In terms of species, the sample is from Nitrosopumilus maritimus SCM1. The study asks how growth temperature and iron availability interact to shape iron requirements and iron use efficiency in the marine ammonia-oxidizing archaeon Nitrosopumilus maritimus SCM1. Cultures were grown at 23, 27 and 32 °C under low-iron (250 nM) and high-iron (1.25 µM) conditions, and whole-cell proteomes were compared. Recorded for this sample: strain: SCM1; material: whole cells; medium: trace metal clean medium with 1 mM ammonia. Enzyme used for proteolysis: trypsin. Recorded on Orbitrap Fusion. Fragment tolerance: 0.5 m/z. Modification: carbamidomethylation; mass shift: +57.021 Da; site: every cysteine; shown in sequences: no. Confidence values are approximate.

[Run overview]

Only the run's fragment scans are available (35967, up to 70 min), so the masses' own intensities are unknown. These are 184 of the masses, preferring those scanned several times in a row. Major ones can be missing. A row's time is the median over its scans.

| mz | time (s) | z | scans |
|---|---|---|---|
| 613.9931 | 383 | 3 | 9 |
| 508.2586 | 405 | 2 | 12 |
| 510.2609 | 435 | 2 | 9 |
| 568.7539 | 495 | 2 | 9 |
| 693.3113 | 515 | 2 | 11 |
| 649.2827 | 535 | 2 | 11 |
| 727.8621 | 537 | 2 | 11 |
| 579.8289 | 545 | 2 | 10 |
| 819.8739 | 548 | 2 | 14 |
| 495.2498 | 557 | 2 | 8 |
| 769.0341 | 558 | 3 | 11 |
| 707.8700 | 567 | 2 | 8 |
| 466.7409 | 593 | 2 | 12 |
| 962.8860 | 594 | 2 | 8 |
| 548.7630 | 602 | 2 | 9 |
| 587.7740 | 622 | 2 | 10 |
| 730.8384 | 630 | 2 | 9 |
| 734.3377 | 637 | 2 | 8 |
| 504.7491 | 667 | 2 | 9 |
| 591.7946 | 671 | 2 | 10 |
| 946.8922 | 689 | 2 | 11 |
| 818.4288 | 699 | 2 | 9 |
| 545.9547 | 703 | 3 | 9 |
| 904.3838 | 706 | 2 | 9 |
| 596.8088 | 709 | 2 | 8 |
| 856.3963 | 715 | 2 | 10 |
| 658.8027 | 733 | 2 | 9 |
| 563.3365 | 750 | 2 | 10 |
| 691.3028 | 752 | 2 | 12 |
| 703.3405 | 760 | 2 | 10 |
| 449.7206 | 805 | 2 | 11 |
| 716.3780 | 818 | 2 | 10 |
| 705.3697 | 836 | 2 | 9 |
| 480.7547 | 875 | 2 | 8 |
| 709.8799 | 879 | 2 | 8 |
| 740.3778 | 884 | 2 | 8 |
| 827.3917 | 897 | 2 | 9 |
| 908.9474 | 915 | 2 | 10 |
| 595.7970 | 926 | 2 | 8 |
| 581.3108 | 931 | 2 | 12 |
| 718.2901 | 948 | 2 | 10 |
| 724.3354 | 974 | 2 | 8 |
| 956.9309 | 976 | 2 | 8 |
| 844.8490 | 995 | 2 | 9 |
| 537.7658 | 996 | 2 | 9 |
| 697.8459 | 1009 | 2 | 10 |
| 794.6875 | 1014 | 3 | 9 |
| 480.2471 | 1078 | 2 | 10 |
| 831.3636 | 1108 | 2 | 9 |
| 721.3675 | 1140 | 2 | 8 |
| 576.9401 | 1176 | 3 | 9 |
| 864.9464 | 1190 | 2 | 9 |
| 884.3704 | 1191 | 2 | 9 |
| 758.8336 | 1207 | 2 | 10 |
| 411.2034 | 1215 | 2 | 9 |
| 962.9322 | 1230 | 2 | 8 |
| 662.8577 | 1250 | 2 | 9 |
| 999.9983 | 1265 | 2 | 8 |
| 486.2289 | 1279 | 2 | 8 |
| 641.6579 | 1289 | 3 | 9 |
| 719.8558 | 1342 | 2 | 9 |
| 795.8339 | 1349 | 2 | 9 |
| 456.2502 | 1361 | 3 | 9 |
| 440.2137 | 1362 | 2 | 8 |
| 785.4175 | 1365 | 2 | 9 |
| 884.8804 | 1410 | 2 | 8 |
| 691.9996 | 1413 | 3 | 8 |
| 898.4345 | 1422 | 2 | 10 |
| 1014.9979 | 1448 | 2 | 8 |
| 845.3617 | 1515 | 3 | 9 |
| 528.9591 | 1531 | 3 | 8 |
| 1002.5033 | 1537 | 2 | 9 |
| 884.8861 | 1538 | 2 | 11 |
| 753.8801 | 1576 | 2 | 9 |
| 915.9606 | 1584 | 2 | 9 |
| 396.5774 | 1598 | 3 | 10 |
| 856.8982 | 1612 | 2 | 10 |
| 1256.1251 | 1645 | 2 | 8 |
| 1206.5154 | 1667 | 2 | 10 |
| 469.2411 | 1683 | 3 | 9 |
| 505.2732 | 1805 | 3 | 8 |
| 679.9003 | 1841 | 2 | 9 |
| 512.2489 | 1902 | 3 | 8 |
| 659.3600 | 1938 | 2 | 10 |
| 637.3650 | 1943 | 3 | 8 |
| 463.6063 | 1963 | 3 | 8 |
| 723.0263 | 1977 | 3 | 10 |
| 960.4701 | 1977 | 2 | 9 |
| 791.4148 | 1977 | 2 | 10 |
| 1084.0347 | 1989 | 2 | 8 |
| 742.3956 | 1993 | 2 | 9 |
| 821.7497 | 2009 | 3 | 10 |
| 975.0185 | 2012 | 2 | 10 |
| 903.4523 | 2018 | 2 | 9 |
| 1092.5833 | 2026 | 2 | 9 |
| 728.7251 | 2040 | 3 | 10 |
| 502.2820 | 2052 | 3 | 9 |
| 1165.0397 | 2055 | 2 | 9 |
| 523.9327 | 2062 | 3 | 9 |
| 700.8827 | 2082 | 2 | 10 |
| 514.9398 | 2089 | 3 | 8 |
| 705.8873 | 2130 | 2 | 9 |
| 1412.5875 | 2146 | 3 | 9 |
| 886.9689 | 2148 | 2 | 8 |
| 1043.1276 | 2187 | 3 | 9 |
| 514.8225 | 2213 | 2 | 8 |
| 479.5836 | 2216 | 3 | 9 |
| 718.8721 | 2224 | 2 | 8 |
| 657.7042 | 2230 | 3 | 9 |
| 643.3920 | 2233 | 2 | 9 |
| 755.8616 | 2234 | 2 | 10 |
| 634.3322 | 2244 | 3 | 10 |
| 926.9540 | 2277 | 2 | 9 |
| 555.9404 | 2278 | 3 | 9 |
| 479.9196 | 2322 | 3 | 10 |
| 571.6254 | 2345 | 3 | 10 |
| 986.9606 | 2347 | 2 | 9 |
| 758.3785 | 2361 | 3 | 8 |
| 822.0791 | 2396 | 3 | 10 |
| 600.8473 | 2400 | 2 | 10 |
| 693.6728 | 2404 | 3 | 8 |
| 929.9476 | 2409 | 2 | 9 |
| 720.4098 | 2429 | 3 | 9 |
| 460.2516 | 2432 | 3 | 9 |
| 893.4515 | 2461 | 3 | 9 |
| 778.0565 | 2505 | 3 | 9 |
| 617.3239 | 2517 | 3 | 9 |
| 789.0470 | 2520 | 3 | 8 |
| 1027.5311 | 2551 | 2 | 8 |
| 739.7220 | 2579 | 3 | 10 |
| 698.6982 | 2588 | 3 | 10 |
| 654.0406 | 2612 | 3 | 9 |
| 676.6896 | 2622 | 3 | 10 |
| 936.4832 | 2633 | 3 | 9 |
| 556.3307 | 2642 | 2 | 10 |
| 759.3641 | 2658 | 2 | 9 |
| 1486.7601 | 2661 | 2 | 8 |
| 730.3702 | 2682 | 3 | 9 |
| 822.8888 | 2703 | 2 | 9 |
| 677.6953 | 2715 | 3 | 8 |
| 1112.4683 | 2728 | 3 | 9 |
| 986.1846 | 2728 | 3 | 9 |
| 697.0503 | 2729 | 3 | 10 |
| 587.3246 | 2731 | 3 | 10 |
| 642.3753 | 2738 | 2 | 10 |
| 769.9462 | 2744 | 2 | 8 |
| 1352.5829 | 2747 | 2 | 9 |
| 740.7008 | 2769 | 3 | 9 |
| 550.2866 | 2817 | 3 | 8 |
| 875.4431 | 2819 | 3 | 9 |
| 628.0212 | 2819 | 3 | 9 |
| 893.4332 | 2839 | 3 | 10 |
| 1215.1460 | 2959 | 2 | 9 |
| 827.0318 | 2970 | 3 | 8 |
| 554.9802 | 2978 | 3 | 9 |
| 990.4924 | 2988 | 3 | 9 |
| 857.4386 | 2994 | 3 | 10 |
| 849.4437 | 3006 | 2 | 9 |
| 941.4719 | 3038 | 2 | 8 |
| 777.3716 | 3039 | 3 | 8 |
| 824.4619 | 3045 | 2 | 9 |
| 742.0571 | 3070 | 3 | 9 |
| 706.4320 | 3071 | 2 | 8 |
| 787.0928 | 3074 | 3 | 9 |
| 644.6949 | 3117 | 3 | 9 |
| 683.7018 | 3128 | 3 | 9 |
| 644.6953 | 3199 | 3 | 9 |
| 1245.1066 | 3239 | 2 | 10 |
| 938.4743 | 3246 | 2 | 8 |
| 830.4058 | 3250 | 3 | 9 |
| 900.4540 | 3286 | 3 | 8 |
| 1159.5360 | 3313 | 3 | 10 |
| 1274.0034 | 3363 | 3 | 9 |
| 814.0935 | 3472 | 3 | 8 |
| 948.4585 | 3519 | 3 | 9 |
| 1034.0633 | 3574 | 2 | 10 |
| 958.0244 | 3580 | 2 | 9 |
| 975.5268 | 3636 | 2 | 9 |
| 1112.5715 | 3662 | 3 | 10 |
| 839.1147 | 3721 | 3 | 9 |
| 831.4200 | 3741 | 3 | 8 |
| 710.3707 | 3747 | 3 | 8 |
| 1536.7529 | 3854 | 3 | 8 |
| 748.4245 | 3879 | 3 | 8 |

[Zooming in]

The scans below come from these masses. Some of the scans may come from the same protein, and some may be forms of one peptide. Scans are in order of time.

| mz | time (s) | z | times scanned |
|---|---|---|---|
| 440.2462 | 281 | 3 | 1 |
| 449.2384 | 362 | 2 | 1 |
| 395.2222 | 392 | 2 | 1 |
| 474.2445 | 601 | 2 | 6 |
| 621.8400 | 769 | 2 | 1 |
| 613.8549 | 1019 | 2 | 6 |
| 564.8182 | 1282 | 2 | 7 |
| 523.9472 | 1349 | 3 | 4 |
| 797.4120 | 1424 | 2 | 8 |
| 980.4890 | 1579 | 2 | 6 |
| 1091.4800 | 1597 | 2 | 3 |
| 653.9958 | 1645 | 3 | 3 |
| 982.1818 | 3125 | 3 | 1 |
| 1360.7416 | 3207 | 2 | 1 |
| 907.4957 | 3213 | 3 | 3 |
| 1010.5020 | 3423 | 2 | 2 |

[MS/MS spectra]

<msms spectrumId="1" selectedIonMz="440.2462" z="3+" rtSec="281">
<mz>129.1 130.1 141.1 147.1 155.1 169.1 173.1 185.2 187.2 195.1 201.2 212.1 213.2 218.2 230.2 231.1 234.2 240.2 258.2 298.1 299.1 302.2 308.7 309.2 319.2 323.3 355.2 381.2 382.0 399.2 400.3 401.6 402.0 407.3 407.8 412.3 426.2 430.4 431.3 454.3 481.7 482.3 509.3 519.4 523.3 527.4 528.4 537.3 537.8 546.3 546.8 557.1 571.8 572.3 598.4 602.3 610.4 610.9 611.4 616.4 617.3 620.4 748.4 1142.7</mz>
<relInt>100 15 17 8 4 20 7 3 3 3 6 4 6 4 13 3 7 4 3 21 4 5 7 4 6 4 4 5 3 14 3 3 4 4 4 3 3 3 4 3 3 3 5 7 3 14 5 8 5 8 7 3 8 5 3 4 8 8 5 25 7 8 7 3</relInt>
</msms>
ID: VKETLKEQESK, 99%
Assigned peaks: y1 147.1, y2 234.2, y5 620.4, y6 748.4, y7(2+) 431.3, y8(2+) 481.7, y9(2+) 546.3, y10(2+) 610.4, y1-H2O 129.1, y9-H2O(2+) 537.3, a4 430.4

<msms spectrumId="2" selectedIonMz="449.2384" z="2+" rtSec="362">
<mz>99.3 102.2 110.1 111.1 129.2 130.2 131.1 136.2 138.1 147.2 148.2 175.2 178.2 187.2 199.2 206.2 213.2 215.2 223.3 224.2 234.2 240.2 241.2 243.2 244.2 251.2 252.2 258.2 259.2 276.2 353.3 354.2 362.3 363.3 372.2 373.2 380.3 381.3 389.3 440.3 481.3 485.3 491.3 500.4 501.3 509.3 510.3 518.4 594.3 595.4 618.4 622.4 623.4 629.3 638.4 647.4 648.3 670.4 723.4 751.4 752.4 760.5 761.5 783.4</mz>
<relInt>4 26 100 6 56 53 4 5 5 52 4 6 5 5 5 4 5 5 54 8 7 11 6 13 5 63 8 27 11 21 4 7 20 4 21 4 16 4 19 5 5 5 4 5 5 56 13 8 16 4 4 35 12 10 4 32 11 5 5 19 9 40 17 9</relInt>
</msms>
ID: HLEELEK, 99%
Assigned peaks: y1 147.2, y2 276.2, y3 389.3, y4 518.4, y5 647.4, y6 760.5, b2 251.2, b3 380.3, b4 509.3, b5 622.4, b6 751.4, y1-H2O 129.2, y2-H2O 258.2, y4-H2O 500.4, y5-H2O 629.3, b3-H2O 362.3, b4-H2O 491.3, a2 223.3, a4 481.3, a6 723.4, parent-H2O(2+) 440.3, b3+i 381.3, b4+i 510.3, b5+i 623.4, y5+i 648.3, b6+i 752.4, y6+i 761.5

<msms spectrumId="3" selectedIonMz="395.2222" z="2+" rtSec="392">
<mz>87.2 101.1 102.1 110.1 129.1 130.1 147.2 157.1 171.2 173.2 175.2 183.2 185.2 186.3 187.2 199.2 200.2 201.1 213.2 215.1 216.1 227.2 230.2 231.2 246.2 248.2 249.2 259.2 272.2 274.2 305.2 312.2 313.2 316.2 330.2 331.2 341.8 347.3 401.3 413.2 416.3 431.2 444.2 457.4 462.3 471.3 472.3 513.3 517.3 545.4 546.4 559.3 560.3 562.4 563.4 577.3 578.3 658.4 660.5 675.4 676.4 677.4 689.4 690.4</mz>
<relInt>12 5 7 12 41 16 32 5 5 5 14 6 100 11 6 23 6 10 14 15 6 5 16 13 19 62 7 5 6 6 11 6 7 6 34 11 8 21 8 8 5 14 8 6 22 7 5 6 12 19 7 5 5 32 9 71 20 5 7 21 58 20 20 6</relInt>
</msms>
ID: LVDDVTK, 99%
Assigned peaks: y1 147.2, y2 248.2, y3 347.3, y4 462.3, y5 577.3, y6 676.4, b2 213.2, y1-H2O 129.1, y2-H2O 230.2, y4-H2O 444.2, y5-H2O 559.3, y5-NH3 560.3, y6-H2O 658.4, a2 185.2, y5+i 578.3, y6+i 677.4

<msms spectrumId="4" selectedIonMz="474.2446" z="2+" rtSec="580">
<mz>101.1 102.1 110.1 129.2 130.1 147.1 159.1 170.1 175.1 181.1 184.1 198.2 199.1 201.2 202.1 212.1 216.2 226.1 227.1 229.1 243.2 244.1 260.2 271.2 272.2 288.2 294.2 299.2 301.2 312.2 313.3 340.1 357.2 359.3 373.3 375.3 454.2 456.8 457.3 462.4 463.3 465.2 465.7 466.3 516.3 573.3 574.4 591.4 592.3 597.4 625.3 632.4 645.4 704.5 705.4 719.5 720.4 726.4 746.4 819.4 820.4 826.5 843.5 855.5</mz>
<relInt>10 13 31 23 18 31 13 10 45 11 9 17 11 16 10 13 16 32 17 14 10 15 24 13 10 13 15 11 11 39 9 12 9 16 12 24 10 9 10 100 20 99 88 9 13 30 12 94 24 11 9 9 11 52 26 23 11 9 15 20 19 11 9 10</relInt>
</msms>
ID: QDIESSIR, 99%
Assigned peaks: y1 175.1, y2 288.2, y3 375.3, y4 462.4, y5 591.4, y6 704.5, y7 819.4, b2 244.1, b3 357.2, b5 573.3, y2-NH3 271.2, b2-H2O 226.1, b3-NH3 340.1, a1 101.1, a2 216.2, parent-H2O(2+) 465.2, y4+i 463.3, y5+i 592.3, y6+i 705.4

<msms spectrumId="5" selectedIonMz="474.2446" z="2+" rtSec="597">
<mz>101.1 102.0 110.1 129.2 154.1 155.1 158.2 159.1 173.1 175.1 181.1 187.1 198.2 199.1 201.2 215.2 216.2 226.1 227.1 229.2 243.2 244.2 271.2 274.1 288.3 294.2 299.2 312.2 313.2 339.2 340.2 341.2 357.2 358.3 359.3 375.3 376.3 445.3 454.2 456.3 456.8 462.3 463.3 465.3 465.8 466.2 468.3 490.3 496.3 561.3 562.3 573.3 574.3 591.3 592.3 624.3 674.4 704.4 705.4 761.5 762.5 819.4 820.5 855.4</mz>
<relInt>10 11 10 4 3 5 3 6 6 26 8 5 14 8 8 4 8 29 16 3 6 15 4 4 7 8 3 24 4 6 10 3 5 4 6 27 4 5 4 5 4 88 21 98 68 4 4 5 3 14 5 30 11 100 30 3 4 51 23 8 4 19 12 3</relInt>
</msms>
The same precursor as scan 4 and at about the same time. The peaks in common include that scan's b5, y1, y2, y3, y4, y5, y6 and y7.
ID: QDIESSIR, 99%
Assigned peaks: y1 175.1, y2 288.3, y3 375.3, y4 462.3, y5 591.3, y6 704.4, y7 819.4, b2 244.2, b3 357.2, b5 573.3, y1-NH3 158.2, y2-NH3 271.2, y4-NH3 445.3, b2-H2O 226.1, b3-H2O 339.2, b3-NH3 340.2, b4-H2O 468.3, a1 101.1, a2 216.2, parent-H2O(2+) 465.3, y3+i 376.3, y4+i 463.3, y5+i 592.3, y6+i 705.4, y7+i 820.5

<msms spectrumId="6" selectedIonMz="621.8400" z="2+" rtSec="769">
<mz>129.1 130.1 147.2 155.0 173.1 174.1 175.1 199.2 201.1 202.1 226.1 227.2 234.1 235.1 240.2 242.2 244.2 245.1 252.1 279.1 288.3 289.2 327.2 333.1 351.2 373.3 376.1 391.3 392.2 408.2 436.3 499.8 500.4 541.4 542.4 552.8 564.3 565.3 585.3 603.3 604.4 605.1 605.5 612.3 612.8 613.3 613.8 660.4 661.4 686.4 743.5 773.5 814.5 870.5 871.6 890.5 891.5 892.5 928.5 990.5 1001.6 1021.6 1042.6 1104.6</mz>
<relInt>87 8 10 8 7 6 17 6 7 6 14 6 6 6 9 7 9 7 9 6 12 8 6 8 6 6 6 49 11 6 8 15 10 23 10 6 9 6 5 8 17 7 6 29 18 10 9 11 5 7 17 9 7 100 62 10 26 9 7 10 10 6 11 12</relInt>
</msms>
ID: DEKPIGVISER, 99%
Assigned peaks: y1 175.1, y3 391.3, y5 603.3, y6 660.4, y7 773.5, y8 870.5, y9(2+) 499.8, y10(2+) 564.3, y5-H2O 585.3, parent-H2O(2+) 612.8, y3+i 392.2, y6+i 661.4, y8+i 871.6

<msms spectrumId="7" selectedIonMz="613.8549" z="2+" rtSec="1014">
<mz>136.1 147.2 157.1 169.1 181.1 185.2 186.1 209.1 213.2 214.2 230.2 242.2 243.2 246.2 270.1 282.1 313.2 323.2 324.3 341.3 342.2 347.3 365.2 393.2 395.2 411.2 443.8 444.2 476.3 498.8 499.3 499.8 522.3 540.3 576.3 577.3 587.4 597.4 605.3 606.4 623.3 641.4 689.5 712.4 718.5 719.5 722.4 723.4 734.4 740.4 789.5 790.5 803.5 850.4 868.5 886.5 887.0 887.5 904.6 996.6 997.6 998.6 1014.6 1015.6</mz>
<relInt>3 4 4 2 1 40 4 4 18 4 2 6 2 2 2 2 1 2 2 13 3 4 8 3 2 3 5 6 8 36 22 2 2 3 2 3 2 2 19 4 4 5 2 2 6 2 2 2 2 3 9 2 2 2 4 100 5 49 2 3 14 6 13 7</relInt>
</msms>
ID: VIQPAIEETVK, 99%
Assigned peaks: y1 147.2, y2 246.2, y3 347.3, y4 476.3, y5 605.3, y6 718.5, y7 789.5, y8 886.5, y8(2+) 443.8, y9 1014.6, b2 213.2, b3 341.3, y5-H2O 587.4, y8-H2O 868.5, y9-H2O 996.6, y9-NH3 997.6, y9-H2O(2+) 498.8, b3-H2O 323.2, b3-NH3 324.3, a2 185.2, y5+i 606.4, y6+i 719.5, y7+i 790.5, y9-NH3+i 998.6, y9+i 1015.6

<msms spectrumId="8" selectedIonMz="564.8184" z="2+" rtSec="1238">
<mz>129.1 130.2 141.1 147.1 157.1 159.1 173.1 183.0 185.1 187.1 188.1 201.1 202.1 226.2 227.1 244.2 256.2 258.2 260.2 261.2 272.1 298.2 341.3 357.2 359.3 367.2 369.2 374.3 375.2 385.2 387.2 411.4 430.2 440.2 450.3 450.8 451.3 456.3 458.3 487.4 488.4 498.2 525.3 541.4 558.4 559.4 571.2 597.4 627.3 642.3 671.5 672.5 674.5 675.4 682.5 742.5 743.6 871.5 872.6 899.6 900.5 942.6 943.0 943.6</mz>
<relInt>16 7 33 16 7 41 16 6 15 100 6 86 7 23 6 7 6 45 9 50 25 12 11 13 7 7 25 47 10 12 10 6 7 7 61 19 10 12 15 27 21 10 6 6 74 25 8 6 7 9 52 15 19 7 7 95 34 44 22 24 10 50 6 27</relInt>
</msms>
ID: GEAEAIAIINK, 99%
Assigned peaks: y1 147.1, y2 261.2, y3 374.3, y4 487.4, y5 558.4, y6 671.5, y7 742.5, y8 871.5, y9 942.6, b2 187.1, b3 258.2, b4 387.2, b5 458.3, b6 571.2, b7 642.3, y1-H2O 129.1, y2-NH3 244.2, y3-NH3 357.2, y5-NH3 541.4, b4-H2O 369.2, b5-H2O 440.2, a2 159.1, a4 359.3, a5 430.2, y3+i 375.2, y5+i 559.4, y6+i 672.5, y7+i 743.6, y8+i 872.6

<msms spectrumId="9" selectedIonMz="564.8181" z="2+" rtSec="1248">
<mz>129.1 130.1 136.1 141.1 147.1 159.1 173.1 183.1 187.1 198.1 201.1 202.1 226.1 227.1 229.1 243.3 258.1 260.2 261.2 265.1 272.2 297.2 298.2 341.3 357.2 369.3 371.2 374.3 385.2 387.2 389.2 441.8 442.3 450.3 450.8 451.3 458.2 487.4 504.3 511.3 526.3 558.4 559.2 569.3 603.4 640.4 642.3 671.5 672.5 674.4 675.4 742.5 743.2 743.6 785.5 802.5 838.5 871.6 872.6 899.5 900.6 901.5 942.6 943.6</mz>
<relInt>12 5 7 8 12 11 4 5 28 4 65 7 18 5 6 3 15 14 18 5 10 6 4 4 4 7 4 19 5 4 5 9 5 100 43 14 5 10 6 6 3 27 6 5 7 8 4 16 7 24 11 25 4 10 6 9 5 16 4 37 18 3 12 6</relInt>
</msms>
Same precursor as scan 8 and at about the same time. Shared peaks include scan 8's y2, y3, y4, y5, y6, y7, y8 and y9.
ID: GEAEAIAIINK, 99%
Assigned peaks: y1 147.1, y2 261.2, y3 374.3, y4 487.4, y5 558.4, y6 671.5, y7 742.5, y8 871.6, y9 942.6, b2 187.1, b3 258.1, b4 387.2, b5 458.2, b7 642.3, y1-H2O 129.1, y2-H2O 243.3, y3-NH3 357.2, b4-H2O 369.3, a2 159.1, y6+i 672.5, y8+i 872.6, y9+i 943.6

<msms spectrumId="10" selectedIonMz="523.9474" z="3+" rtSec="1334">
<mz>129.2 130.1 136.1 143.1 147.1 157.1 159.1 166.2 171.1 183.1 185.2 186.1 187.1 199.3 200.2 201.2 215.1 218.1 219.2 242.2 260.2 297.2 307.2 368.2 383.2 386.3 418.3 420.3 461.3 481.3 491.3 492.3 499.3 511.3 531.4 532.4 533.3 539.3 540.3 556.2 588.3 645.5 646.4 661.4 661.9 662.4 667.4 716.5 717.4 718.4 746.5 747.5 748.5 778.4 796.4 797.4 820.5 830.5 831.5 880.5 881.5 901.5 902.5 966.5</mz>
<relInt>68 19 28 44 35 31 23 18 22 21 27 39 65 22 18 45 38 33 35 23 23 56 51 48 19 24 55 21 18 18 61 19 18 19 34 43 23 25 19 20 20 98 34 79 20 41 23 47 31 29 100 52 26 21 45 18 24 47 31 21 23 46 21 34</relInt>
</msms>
ID: EANAIGIANANIAEAK, 99%
Assigned peaks: y1 147.1, y2 218.1, y4 418.3, y5 531.4, y6 645.5, y7 716.5, y8 830.5, y9 901.5, b2 201.2, b4 386.3, b5 499.3, b6 556.2, y1-H2O 129.2, b2-H2O 183.1, b3-H2O 297.2, b4-H2O 368.2, b5-H2O 481.3, b6-NH3 539.3, b11-H2O(2+) 511.3, y6+i 646.4, y8+i 831.5, y9+i 902.5

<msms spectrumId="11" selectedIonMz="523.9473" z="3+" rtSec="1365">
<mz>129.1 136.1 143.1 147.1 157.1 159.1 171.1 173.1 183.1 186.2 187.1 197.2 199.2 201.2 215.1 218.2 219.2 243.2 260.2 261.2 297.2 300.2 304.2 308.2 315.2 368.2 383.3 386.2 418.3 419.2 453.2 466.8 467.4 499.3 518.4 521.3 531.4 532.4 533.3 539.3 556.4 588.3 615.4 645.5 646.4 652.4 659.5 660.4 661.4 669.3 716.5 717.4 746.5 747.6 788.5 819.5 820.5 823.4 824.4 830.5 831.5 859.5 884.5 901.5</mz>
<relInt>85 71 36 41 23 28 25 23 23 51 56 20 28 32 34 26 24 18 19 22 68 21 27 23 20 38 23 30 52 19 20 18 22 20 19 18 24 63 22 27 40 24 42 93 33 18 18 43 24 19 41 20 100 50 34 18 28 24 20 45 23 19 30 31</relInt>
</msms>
Same precursor as scan 10. Shared peaks include scan 10's y1, y2, y4, y5, y6, y7, y8 and y9.
ID: EANAIGIANANIAEAK, 99%
Assigned peaks: y1 147.1, y2 218.2, y4 418.3, y5 531.4, y6 645.5, y7 716.5, y8 830.5, y9 901.5, b2 201.2, b3 315.2, b4 386.2, b5 499.3, b6 556.4, b7 669.3, y1-H2O 129.1, y9-NH3 884.5, b2-H2O 183.1, b3-H2O 297.2, b4-H2O 368.2, b6-NH3 539.3, b7-NH3 652.4, a2 173.1, y4+i 419.2, y6+i 646.4, y7+i 717.4, y8+i 831.5

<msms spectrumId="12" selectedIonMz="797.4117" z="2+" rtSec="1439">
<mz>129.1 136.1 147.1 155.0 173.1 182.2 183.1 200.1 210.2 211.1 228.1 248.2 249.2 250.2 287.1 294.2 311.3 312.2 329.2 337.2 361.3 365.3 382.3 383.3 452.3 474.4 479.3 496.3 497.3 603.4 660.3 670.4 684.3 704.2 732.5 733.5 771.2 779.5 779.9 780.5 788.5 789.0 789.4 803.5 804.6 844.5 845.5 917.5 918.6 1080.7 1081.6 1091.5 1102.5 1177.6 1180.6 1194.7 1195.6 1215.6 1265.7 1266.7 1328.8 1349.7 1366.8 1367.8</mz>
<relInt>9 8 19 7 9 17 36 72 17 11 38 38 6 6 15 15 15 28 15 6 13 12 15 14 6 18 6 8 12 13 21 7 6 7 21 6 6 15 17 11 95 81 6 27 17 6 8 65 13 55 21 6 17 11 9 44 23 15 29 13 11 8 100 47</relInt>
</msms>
ID: QVTANYNAEELITK, 99%
Assigned peaks: y1 147.1, y2 248.2, y3 361.3, y4 474.4, y5 603.4, y6 732.5, y7 803.5, y8 917.5, y9 1080.7, y10 1194.7, y11 1265.7, y12 1366.8, y12(2+) 684.3, b2 228.1, b3 329.2, y1-H2O 129.1, y10-NH3 1177.6, y12-NH3 1349.7, b2-H2O 210.2, b3-H2O 311.3, b3-NH3 312.2, b4-H2O 382.3, b5-H2O 496.3, b5-NH3 497.3, b6-NH3 660.3, b8-H2O 844.5, b8-NH3 845.5, b10-H2O 1102.5, b11-H2O 1215.6, b12-H2O 1328.8, a2 200.1, parent-H2O(2+) 788.5, Y immonium 136.1, y7+i 804.6, y8+i 918.6, y9+i 1081.6, y10+i 1195.6, y11+i 1266.7, y12+i 1367.8

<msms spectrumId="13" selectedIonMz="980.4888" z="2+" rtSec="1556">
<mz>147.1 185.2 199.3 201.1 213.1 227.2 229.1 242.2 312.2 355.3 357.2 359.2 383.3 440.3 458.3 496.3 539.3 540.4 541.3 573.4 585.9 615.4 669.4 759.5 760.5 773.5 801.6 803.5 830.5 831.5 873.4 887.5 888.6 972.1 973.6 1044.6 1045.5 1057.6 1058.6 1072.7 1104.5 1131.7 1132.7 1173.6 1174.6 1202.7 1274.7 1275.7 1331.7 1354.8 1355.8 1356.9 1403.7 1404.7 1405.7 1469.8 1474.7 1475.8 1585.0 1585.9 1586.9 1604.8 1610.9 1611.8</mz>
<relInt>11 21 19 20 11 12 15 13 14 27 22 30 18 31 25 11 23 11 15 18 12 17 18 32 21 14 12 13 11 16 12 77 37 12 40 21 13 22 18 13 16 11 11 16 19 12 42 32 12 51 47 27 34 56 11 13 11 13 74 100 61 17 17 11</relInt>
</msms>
ID: DLQTVETTVTVNYHPDK, 99%
Assigned peaks: y1 147.1, y3 359.2, y4 496.3, y6 773.5, y8 973.6, y9 1072.7, y10 1173.6, y11 1274.7, y12 1403.7, b2 229.1, b3 357.2, b4 458.3, b14(2+) 801.6, b4-H2O 440.3, b5-H2O 539.3, b6-NH3 669.4, a2 201.1, a7 759.5, y11+i 1275.7

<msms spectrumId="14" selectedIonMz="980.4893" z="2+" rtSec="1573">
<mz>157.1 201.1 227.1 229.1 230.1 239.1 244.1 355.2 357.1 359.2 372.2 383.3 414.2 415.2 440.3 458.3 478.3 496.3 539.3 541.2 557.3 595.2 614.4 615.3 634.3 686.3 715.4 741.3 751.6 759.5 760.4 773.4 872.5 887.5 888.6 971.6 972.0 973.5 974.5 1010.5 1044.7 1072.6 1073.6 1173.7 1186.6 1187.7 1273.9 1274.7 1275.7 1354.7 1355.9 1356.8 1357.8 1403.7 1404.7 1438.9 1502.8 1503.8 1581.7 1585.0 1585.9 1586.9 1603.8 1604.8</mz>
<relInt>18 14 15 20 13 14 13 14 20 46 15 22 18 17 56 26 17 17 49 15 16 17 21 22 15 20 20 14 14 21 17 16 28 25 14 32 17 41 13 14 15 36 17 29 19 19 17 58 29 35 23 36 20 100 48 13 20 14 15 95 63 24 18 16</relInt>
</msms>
Same precursor as scan 13 and at about the same time. Shared peaks include that scan's y3, y4, y6, y8, y9, y10, y11 and y12.
ID: DLQTVETTVTVNYHPDK, 99%
Assigned peaks: y3 359.2, y4 496.3, y6 773.4, y7 872.5, y8 973.5, y9 1072.6, y10 1173.7, y11 1274.7, y12 1403.7, y13 1502.8, y14 1603.8, b2 229.1, b3 357.1, b4 458.3, b5 557.3, b6 686.3, b11 1187.7, y2-H2O 244.1, b4-H2O 440.3, b5-H2O 539.3, a2 201.1, a7 759.5, y4-H2O or y8-H2O(2+) 478.3, parent-H2O(2+) 971.6, y8+i 974.5, y9+i 1073.6, y11+i 1275.7, y12+i 1404.7, y13+i 1503.8, y14+i 1604.8

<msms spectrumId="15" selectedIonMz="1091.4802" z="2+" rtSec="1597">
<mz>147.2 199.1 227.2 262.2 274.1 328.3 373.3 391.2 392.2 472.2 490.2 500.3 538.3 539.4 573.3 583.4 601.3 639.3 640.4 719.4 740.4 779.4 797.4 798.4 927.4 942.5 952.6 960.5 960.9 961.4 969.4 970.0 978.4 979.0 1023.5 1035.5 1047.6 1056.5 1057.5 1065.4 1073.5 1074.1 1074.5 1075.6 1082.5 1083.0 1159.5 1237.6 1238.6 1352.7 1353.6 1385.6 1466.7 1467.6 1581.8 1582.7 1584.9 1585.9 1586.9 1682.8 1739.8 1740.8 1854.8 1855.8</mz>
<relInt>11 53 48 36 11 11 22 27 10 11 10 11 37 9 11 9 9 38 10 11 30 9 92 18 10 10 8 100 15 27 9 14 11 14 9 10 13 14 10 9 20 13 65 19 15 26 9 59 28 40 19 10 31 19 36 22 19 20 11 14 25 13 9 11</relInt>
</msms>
ID: LLTDGTDNDYNYGTTFEDK, 99%
Assigned peaks: y1 147.2, y2 262.2, y3 391.2, y4 538.3, y5 639.3, y6 740.4, y7 797.4, y8 960.5, y9 1074.5, y10 1237.6, y11 1352.7, y12 1466.7, y13 1581.8, y14 1682.8, y15 1739.8, y16 1854.8, y17(2+) 978.4, b2 227.2, b3 328.3, b5 500.3, b6 601.3, b12 1385.6, y3-H2O 373.3, y7-H2O 779.4, y8-H2O 942.5, y9-H2O 1056.5, y17-H2O(2+) 969.4, b6-H2O 583.4, b9-H2O 927.4, a2 199.1, a6 573.3, parent-H2O(2+) 1082.5, y3+i 392.2, y4+i 539.4, y5+i 640.4, y7+i 798.4, y9+i 1075.6, y10+i 1238.6, y11+i 1353.6, y12+i 1467.6, y13+i 1582.7, y15+i 1740.8, y16+i 1855.8

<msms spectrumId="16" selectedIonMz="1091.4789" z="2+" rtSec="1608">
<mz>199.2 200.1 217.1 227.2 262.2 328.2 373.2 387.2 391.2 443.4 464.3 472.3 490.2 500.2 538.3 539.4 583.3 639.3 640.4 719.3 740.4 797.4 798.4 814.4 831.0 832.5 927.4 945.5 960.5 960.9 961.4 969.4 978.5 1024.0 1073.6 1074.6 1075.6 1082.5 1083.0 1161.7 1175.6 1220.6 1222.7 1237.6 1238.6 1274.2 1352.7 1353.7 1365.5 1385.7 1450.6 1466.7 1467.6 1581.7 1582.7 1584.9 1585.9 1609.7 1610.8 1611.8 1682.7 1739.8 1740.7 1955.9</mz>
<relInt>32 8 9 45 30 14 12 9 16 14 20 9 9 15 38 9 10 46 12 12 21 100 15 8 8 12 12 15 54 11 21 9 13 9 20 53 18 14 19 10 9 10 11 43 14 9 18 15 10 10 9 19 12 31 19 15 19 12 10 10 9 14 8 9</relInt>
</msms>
Same precursor as scan 15 and at about the same time. Shared peaks include that scan's y9, y10, y11, y12, y13, y14, y15 and y17(2+).
ID: LLTDGTDNDYNYGTTFEDK, 99%
Assigned peaks: y2 262.2, y3 391.2, y4 538.3, y5 639.3, y6 740.4, y7 797.4, y8 960.5, y9 1074.6, y10 1237.6, y11 1352.7, y12 1466.7, y13 1581.7, y14 1682.7, y15 1739.8, y17 1955.9, y17(2+) 978.5, b2 227.2, b3 328.2, b4 443.4, b5 500.2, b9 945.5, b11 1222.7, b12 1385.7, y3-H2O 373.2, y10-NH3 1220.6, y17-H2O(2+) 969.4, b6-H2O 583.3, b9-H2O 927.4, a2 199.2, a5 472.3, parent-H2O(2+) 1082.5, y4+i 539.4, y5+i 640.4, y7+i 798.4, y9+i 1075.6, y10+i 1238.6, y11+i 1353.7, y12+i 1467.6, y13+i 1582.7, y15+i 1740.7

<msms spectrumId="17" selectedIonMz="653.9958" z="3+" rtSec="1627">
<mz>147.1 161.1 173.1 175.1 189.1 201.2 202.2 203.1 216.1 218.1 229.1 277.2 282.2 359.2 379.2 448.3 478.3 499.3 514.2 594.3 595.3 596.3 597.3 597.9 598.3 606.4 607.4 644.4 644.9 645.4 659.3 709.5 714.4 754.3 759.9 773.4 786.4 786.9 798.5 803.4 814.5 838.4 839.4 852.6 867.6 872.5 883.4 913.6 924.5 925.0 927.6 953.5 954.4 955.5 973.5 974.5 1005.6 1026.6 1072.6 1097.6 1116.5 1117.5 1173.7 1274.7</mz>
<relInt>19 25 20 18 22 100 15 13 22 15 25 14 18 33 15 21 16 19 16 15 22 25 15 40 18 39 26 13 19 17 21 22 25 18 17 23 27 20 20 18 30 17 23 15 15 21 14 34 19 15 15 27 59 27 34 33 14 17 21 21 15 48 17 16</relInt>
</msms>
Same neutral mass as scan 14, in a different charge state. Shared peaks include scan 14's b2, y3, y6, y7, y8, y9, y10 and y11.
ID: DLQTVETTVTVNYHPDK, 99%
Assigned peaks: y1 147.1, y3 359.2, y5 659.3, y6 773.4, y7 872.5, y8 973.5, y9 1072.6, y10 1173.7, y11 1274.7, b2 229.1, b11(2+) 594.3, a2 201.2, y8-H2O(2+) or y4-H2O 478.3

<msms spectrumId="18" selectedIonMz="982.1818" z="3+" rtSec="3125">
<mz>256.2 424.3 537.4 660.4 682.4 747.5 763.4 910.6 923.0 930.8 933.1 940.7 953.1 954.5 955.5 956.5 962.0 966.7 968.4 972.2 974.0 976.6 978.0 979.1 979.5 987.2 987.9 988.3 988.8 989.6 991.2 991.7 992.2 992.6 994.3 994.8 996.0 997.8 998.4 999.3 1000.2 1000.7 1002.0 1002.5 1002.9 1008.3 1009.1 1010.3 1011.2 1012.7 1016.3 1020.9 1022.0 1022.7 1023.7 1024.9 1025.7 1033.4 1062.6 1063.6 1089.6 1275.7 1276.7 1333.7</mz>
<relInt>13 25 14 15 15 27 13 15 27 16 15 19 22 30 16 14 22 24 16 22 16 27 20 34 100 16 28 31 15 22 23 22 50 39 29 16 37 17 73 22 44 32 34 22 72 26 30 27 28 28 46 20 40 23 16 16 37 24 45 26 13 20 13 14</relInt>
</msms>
ID: ALAISVPINEDILYVAAEPDSDYGALPK, 60%
Assigned peaks: y7 763.4, y10 1062.6, y13 1333.7, y19(2+) 1033.4, b3 256.2, b6-H2O 537.4, b8-H2O 747.5, b18-H2O(2+) 933.1, parent-H2O(3+) 976.6, y10+i 1063.6

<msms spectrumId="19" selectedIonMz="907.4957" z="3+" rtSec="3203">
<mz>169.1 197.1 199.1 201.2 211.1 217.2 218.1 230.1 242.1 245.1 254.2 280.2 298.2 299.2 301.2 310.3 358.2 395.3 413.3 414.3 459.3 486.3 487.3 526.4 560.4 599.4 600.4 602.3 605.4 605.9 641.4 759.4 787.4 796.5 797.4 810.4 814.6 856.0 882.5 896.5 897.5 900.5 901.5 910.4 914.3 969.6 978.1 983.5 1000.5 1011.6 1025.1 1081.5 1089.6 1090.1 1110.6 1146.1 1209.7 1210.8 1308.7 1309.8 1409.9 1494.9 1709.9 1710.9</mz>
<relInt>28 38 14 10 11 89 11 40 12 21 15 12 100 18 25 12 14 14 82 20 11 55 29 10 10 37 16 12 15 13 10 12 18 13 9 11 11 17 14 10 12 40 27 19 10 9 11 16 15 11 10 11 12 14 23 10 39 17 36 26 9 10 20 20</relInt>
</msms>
ID: TQAWDGKLPLVVGEGGTPFIQIPVTP, 99%
Assigned peaks: y2 217.2, y4 413.3, y5 526.4, y9 1011.6, b2 230.1, b3 301.2, b5 602.3, b7 787.4, b8 900.5, b10 1110.6, b11 1209.7, b11(2+) 605.4, b12 1308.7, b14 1494.9, b17 1709.9, y2-H2O 199.1, y3-H2O 298.2, y4-H2O 395.3, y8-H2O 896.5, y8-NH3 897.5, b8-H2O 882.5, b20-H2O(2+) 1025.1, a4 459.3, a7 759.4, b21-NH3(2+) or b21-H2O(2+) 1089.6, y4+i 414.3, b8+i 901.5, b12+i 1309.8, b17+i 1710.9

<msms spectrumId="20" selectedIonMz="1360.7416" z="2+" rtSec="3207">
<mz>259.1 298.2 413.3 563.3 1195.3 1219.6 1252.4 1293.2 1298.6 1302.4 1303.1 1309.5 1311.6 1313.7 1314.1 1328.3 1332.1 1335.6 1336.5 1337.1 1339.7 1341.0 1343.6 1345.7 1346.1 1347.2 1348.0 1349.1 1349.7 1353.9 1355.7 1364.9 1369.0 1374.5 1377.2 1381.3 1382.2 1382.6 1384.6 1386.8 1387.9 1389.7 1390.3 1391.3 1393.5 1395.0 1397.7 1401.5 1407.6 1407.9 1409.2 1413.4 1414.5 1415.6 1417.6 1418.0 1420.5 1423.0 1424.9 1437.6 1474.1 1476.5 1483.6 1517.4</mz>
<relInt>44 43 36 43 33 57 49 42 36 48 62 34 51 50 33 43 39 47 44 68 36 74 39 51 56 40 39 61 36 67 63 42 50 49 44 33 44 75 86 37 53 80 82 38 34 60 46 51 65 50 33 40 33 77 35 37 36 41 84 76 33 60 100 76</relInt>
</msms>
ID: TQAWDGKLPLVVGEGGTPFIQIPVTP, 60%
Assigned peaks: y4 413.3, y13 1355.7

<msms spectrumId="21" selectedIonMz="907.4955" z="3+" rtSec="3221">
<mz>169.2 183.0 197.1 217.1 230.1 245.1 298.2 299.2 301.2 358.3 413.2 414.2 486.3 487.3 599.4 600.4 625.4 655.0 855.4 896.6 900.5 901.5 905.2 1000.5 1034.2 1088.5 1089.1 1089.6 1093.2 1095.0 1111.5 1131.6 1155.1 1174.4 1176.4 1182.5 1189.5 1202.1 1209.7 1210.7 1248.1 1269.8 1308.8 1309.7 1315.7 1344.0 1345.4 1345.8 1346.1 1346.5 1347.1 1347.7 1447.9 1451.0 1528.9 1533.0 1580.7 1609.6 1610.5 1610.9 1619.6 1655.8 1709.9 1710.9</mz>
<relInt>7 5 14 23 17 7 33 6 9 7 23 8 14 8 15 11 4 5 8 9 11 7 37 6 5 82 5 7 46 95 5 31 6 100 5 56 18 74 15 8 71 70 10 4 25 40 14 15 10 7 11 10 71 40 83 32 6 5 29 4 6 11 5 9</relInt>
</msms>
Same precursor as scan 19 and at about the same time. Recurring here: scan 19's b2, b3, b8, b11, b12, b17, y2 and y4.
ID: TQAWDGKLPLVVGEGGTPFIQIPVTP, 90%
Assigned peaks: y2 217.1, y4 413.2, y16 1610.9, b2 230.1, b3 301.2, b8 900.5, b11 1209.7, b12 1308.8, b12(2+) 655.0, b17 1709.9, b17(2+) 855.4, b20(2+) 1034.2, b22(2+) 1155.1, y3-H2O 298.2, y8-H2O 896.6, b13-H2O 1347.7, b21-H2O(2+) 1089.1, y4+i 414.2, b8+i 901.5, b12+i 1309.7

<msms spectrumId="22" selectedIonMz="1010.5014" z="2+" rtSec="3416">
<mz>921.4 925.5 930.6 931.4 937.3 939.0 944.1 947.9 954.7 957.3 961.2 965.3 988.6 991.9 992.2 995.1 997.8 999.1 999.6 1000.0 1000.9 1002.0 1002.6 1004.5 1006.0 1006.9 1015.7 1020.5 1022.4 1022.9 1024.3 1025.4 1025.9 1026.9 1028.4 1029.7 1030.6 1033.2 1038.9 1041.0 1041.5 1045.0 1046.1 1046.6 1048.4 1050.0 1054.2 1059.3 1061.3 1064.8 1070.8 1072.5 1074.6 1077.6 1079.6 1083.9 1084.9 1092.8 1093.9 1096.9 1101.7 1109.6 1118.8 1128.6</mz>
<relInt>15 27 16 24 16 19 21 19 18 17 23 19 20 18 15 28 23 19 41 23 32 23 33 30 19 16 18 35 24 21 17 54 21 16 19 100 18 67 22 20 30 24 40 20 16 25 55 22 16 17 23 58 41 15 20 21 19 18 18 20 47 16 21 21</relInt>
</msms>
ID: IPEINELYDEIINMGEK, 60%
Assigned peaks: none

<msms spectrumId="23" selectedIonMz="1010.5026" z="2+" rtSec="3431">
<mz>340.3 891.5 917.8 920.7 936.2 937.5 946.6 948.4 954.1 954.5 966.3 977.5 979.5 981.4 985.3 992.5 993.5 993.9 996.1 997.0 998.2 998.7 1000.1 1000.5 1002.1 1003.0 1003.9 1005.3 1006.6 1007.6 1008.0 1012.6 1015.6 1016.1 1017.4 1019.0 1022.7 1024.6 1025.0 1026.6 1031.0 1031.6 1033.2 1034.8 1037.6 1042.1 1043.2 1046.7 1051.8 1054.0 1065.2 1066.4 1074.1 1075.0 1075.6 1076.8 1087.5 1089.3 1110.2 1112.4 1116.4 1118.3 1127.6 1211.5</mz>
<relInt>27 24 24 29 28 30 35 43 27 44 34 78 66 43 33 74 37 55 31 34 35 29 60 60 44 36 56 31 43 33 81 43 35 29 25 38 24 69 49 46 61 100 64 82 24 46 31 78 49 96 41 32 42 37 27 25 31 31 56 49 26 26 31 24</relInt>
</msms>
ID: IPEINELYDEIINMGEK, 90%
Assigned peaks: y10 1211.5, y16(2+) 954.1, b3 340.3, b9 1087.5

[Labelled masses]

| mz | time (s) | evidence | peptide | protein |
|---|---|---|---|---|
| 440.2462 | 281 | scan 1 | VKETLKEQESK | pfdB |
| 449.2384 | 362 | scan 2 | HLEELEK | SHOCT domain-containing protein (A9A287) |
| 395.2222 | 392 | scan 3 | LVDDVTK | SHOCT domain-containing protein (A9A287) |
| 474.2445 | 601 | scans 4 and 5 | QDIESSIR | Band 7 protein (A9A5L0) |
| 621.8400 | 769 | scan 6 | DEKPIGVISER | Signal transduction protein with CBS domains (A9A5G3) |
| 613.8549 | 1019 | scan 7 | VIQPAIEETVK | Band 7 protein (A9A5L0) |
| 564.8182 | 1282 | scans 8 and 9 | GEAEAIAIINK | Band 7 protein (A9A5L0) |
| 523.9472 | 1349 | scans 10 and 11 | EANAIGIANANIAEAK | Band 7 protein (A9A5L0) |
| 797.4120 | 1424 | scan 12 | QVTANYNAEELITK | Band 7 protein (A9A5L0) |
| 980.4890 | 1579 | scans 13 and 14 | DLQTVETTVTVNYHPDK | Band 7 protein (A9A5L0) |
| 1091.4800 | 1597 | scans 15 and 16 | LLTDGTDNDYNYGTTFEDK | histidine kinase (A9A317) |
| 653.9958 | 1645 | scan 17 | DLQTVETTVTVNYHPDK | Band 7 protein (A9A5L0) |
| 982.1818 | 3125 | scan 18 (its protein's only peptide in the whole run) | ALAISVPINEDILYVAAEPDSDYGALPK (uncertain) | Roadblock/LC7 family protein (A9A2C1), if the peptide is right (rests on one peptide) |
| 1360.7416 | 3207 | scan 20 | TQAWDGKLPLVVGEGGTPFIQIPVTP (uncertain) | Band 7 protein (A9A5L0), if the peptide is right |
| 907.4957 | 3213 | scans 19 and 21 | TQAWDGKLPLVVGEGGTPFIQIPVTP | Band 7 protein (A9A5L0) |
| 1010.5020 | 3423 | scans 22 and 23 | IPEINELYDEIINMGEK | histidine kinase (A9A317) |

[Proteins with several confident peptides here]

- Scans 2 and 3: 2 peptides of SHOCT domain-containing protein (Nmar_0902, A9A287). These scans cover residues 86-92 and 148-154 of its 180 residues.
- Scans 4, 5, 7, 8, 9, 10, 11, 12, 13, 14, 17, 19 and 21: 7 peptides of Band 7 protein (Nmar_0825, A9A5L0). These scans cover residues 95-111, 129-153, 159-166, 222-248 and 262-287 of its 287 residues. Scan 20 may belong here too.
- Scans 15, 16 and 23: 2 peptides of histidine kinase (Nmar_0249, A9A317). These scans cover residues 90-108 and 213-229 of its 459 residues. Scan 22 may belong here too.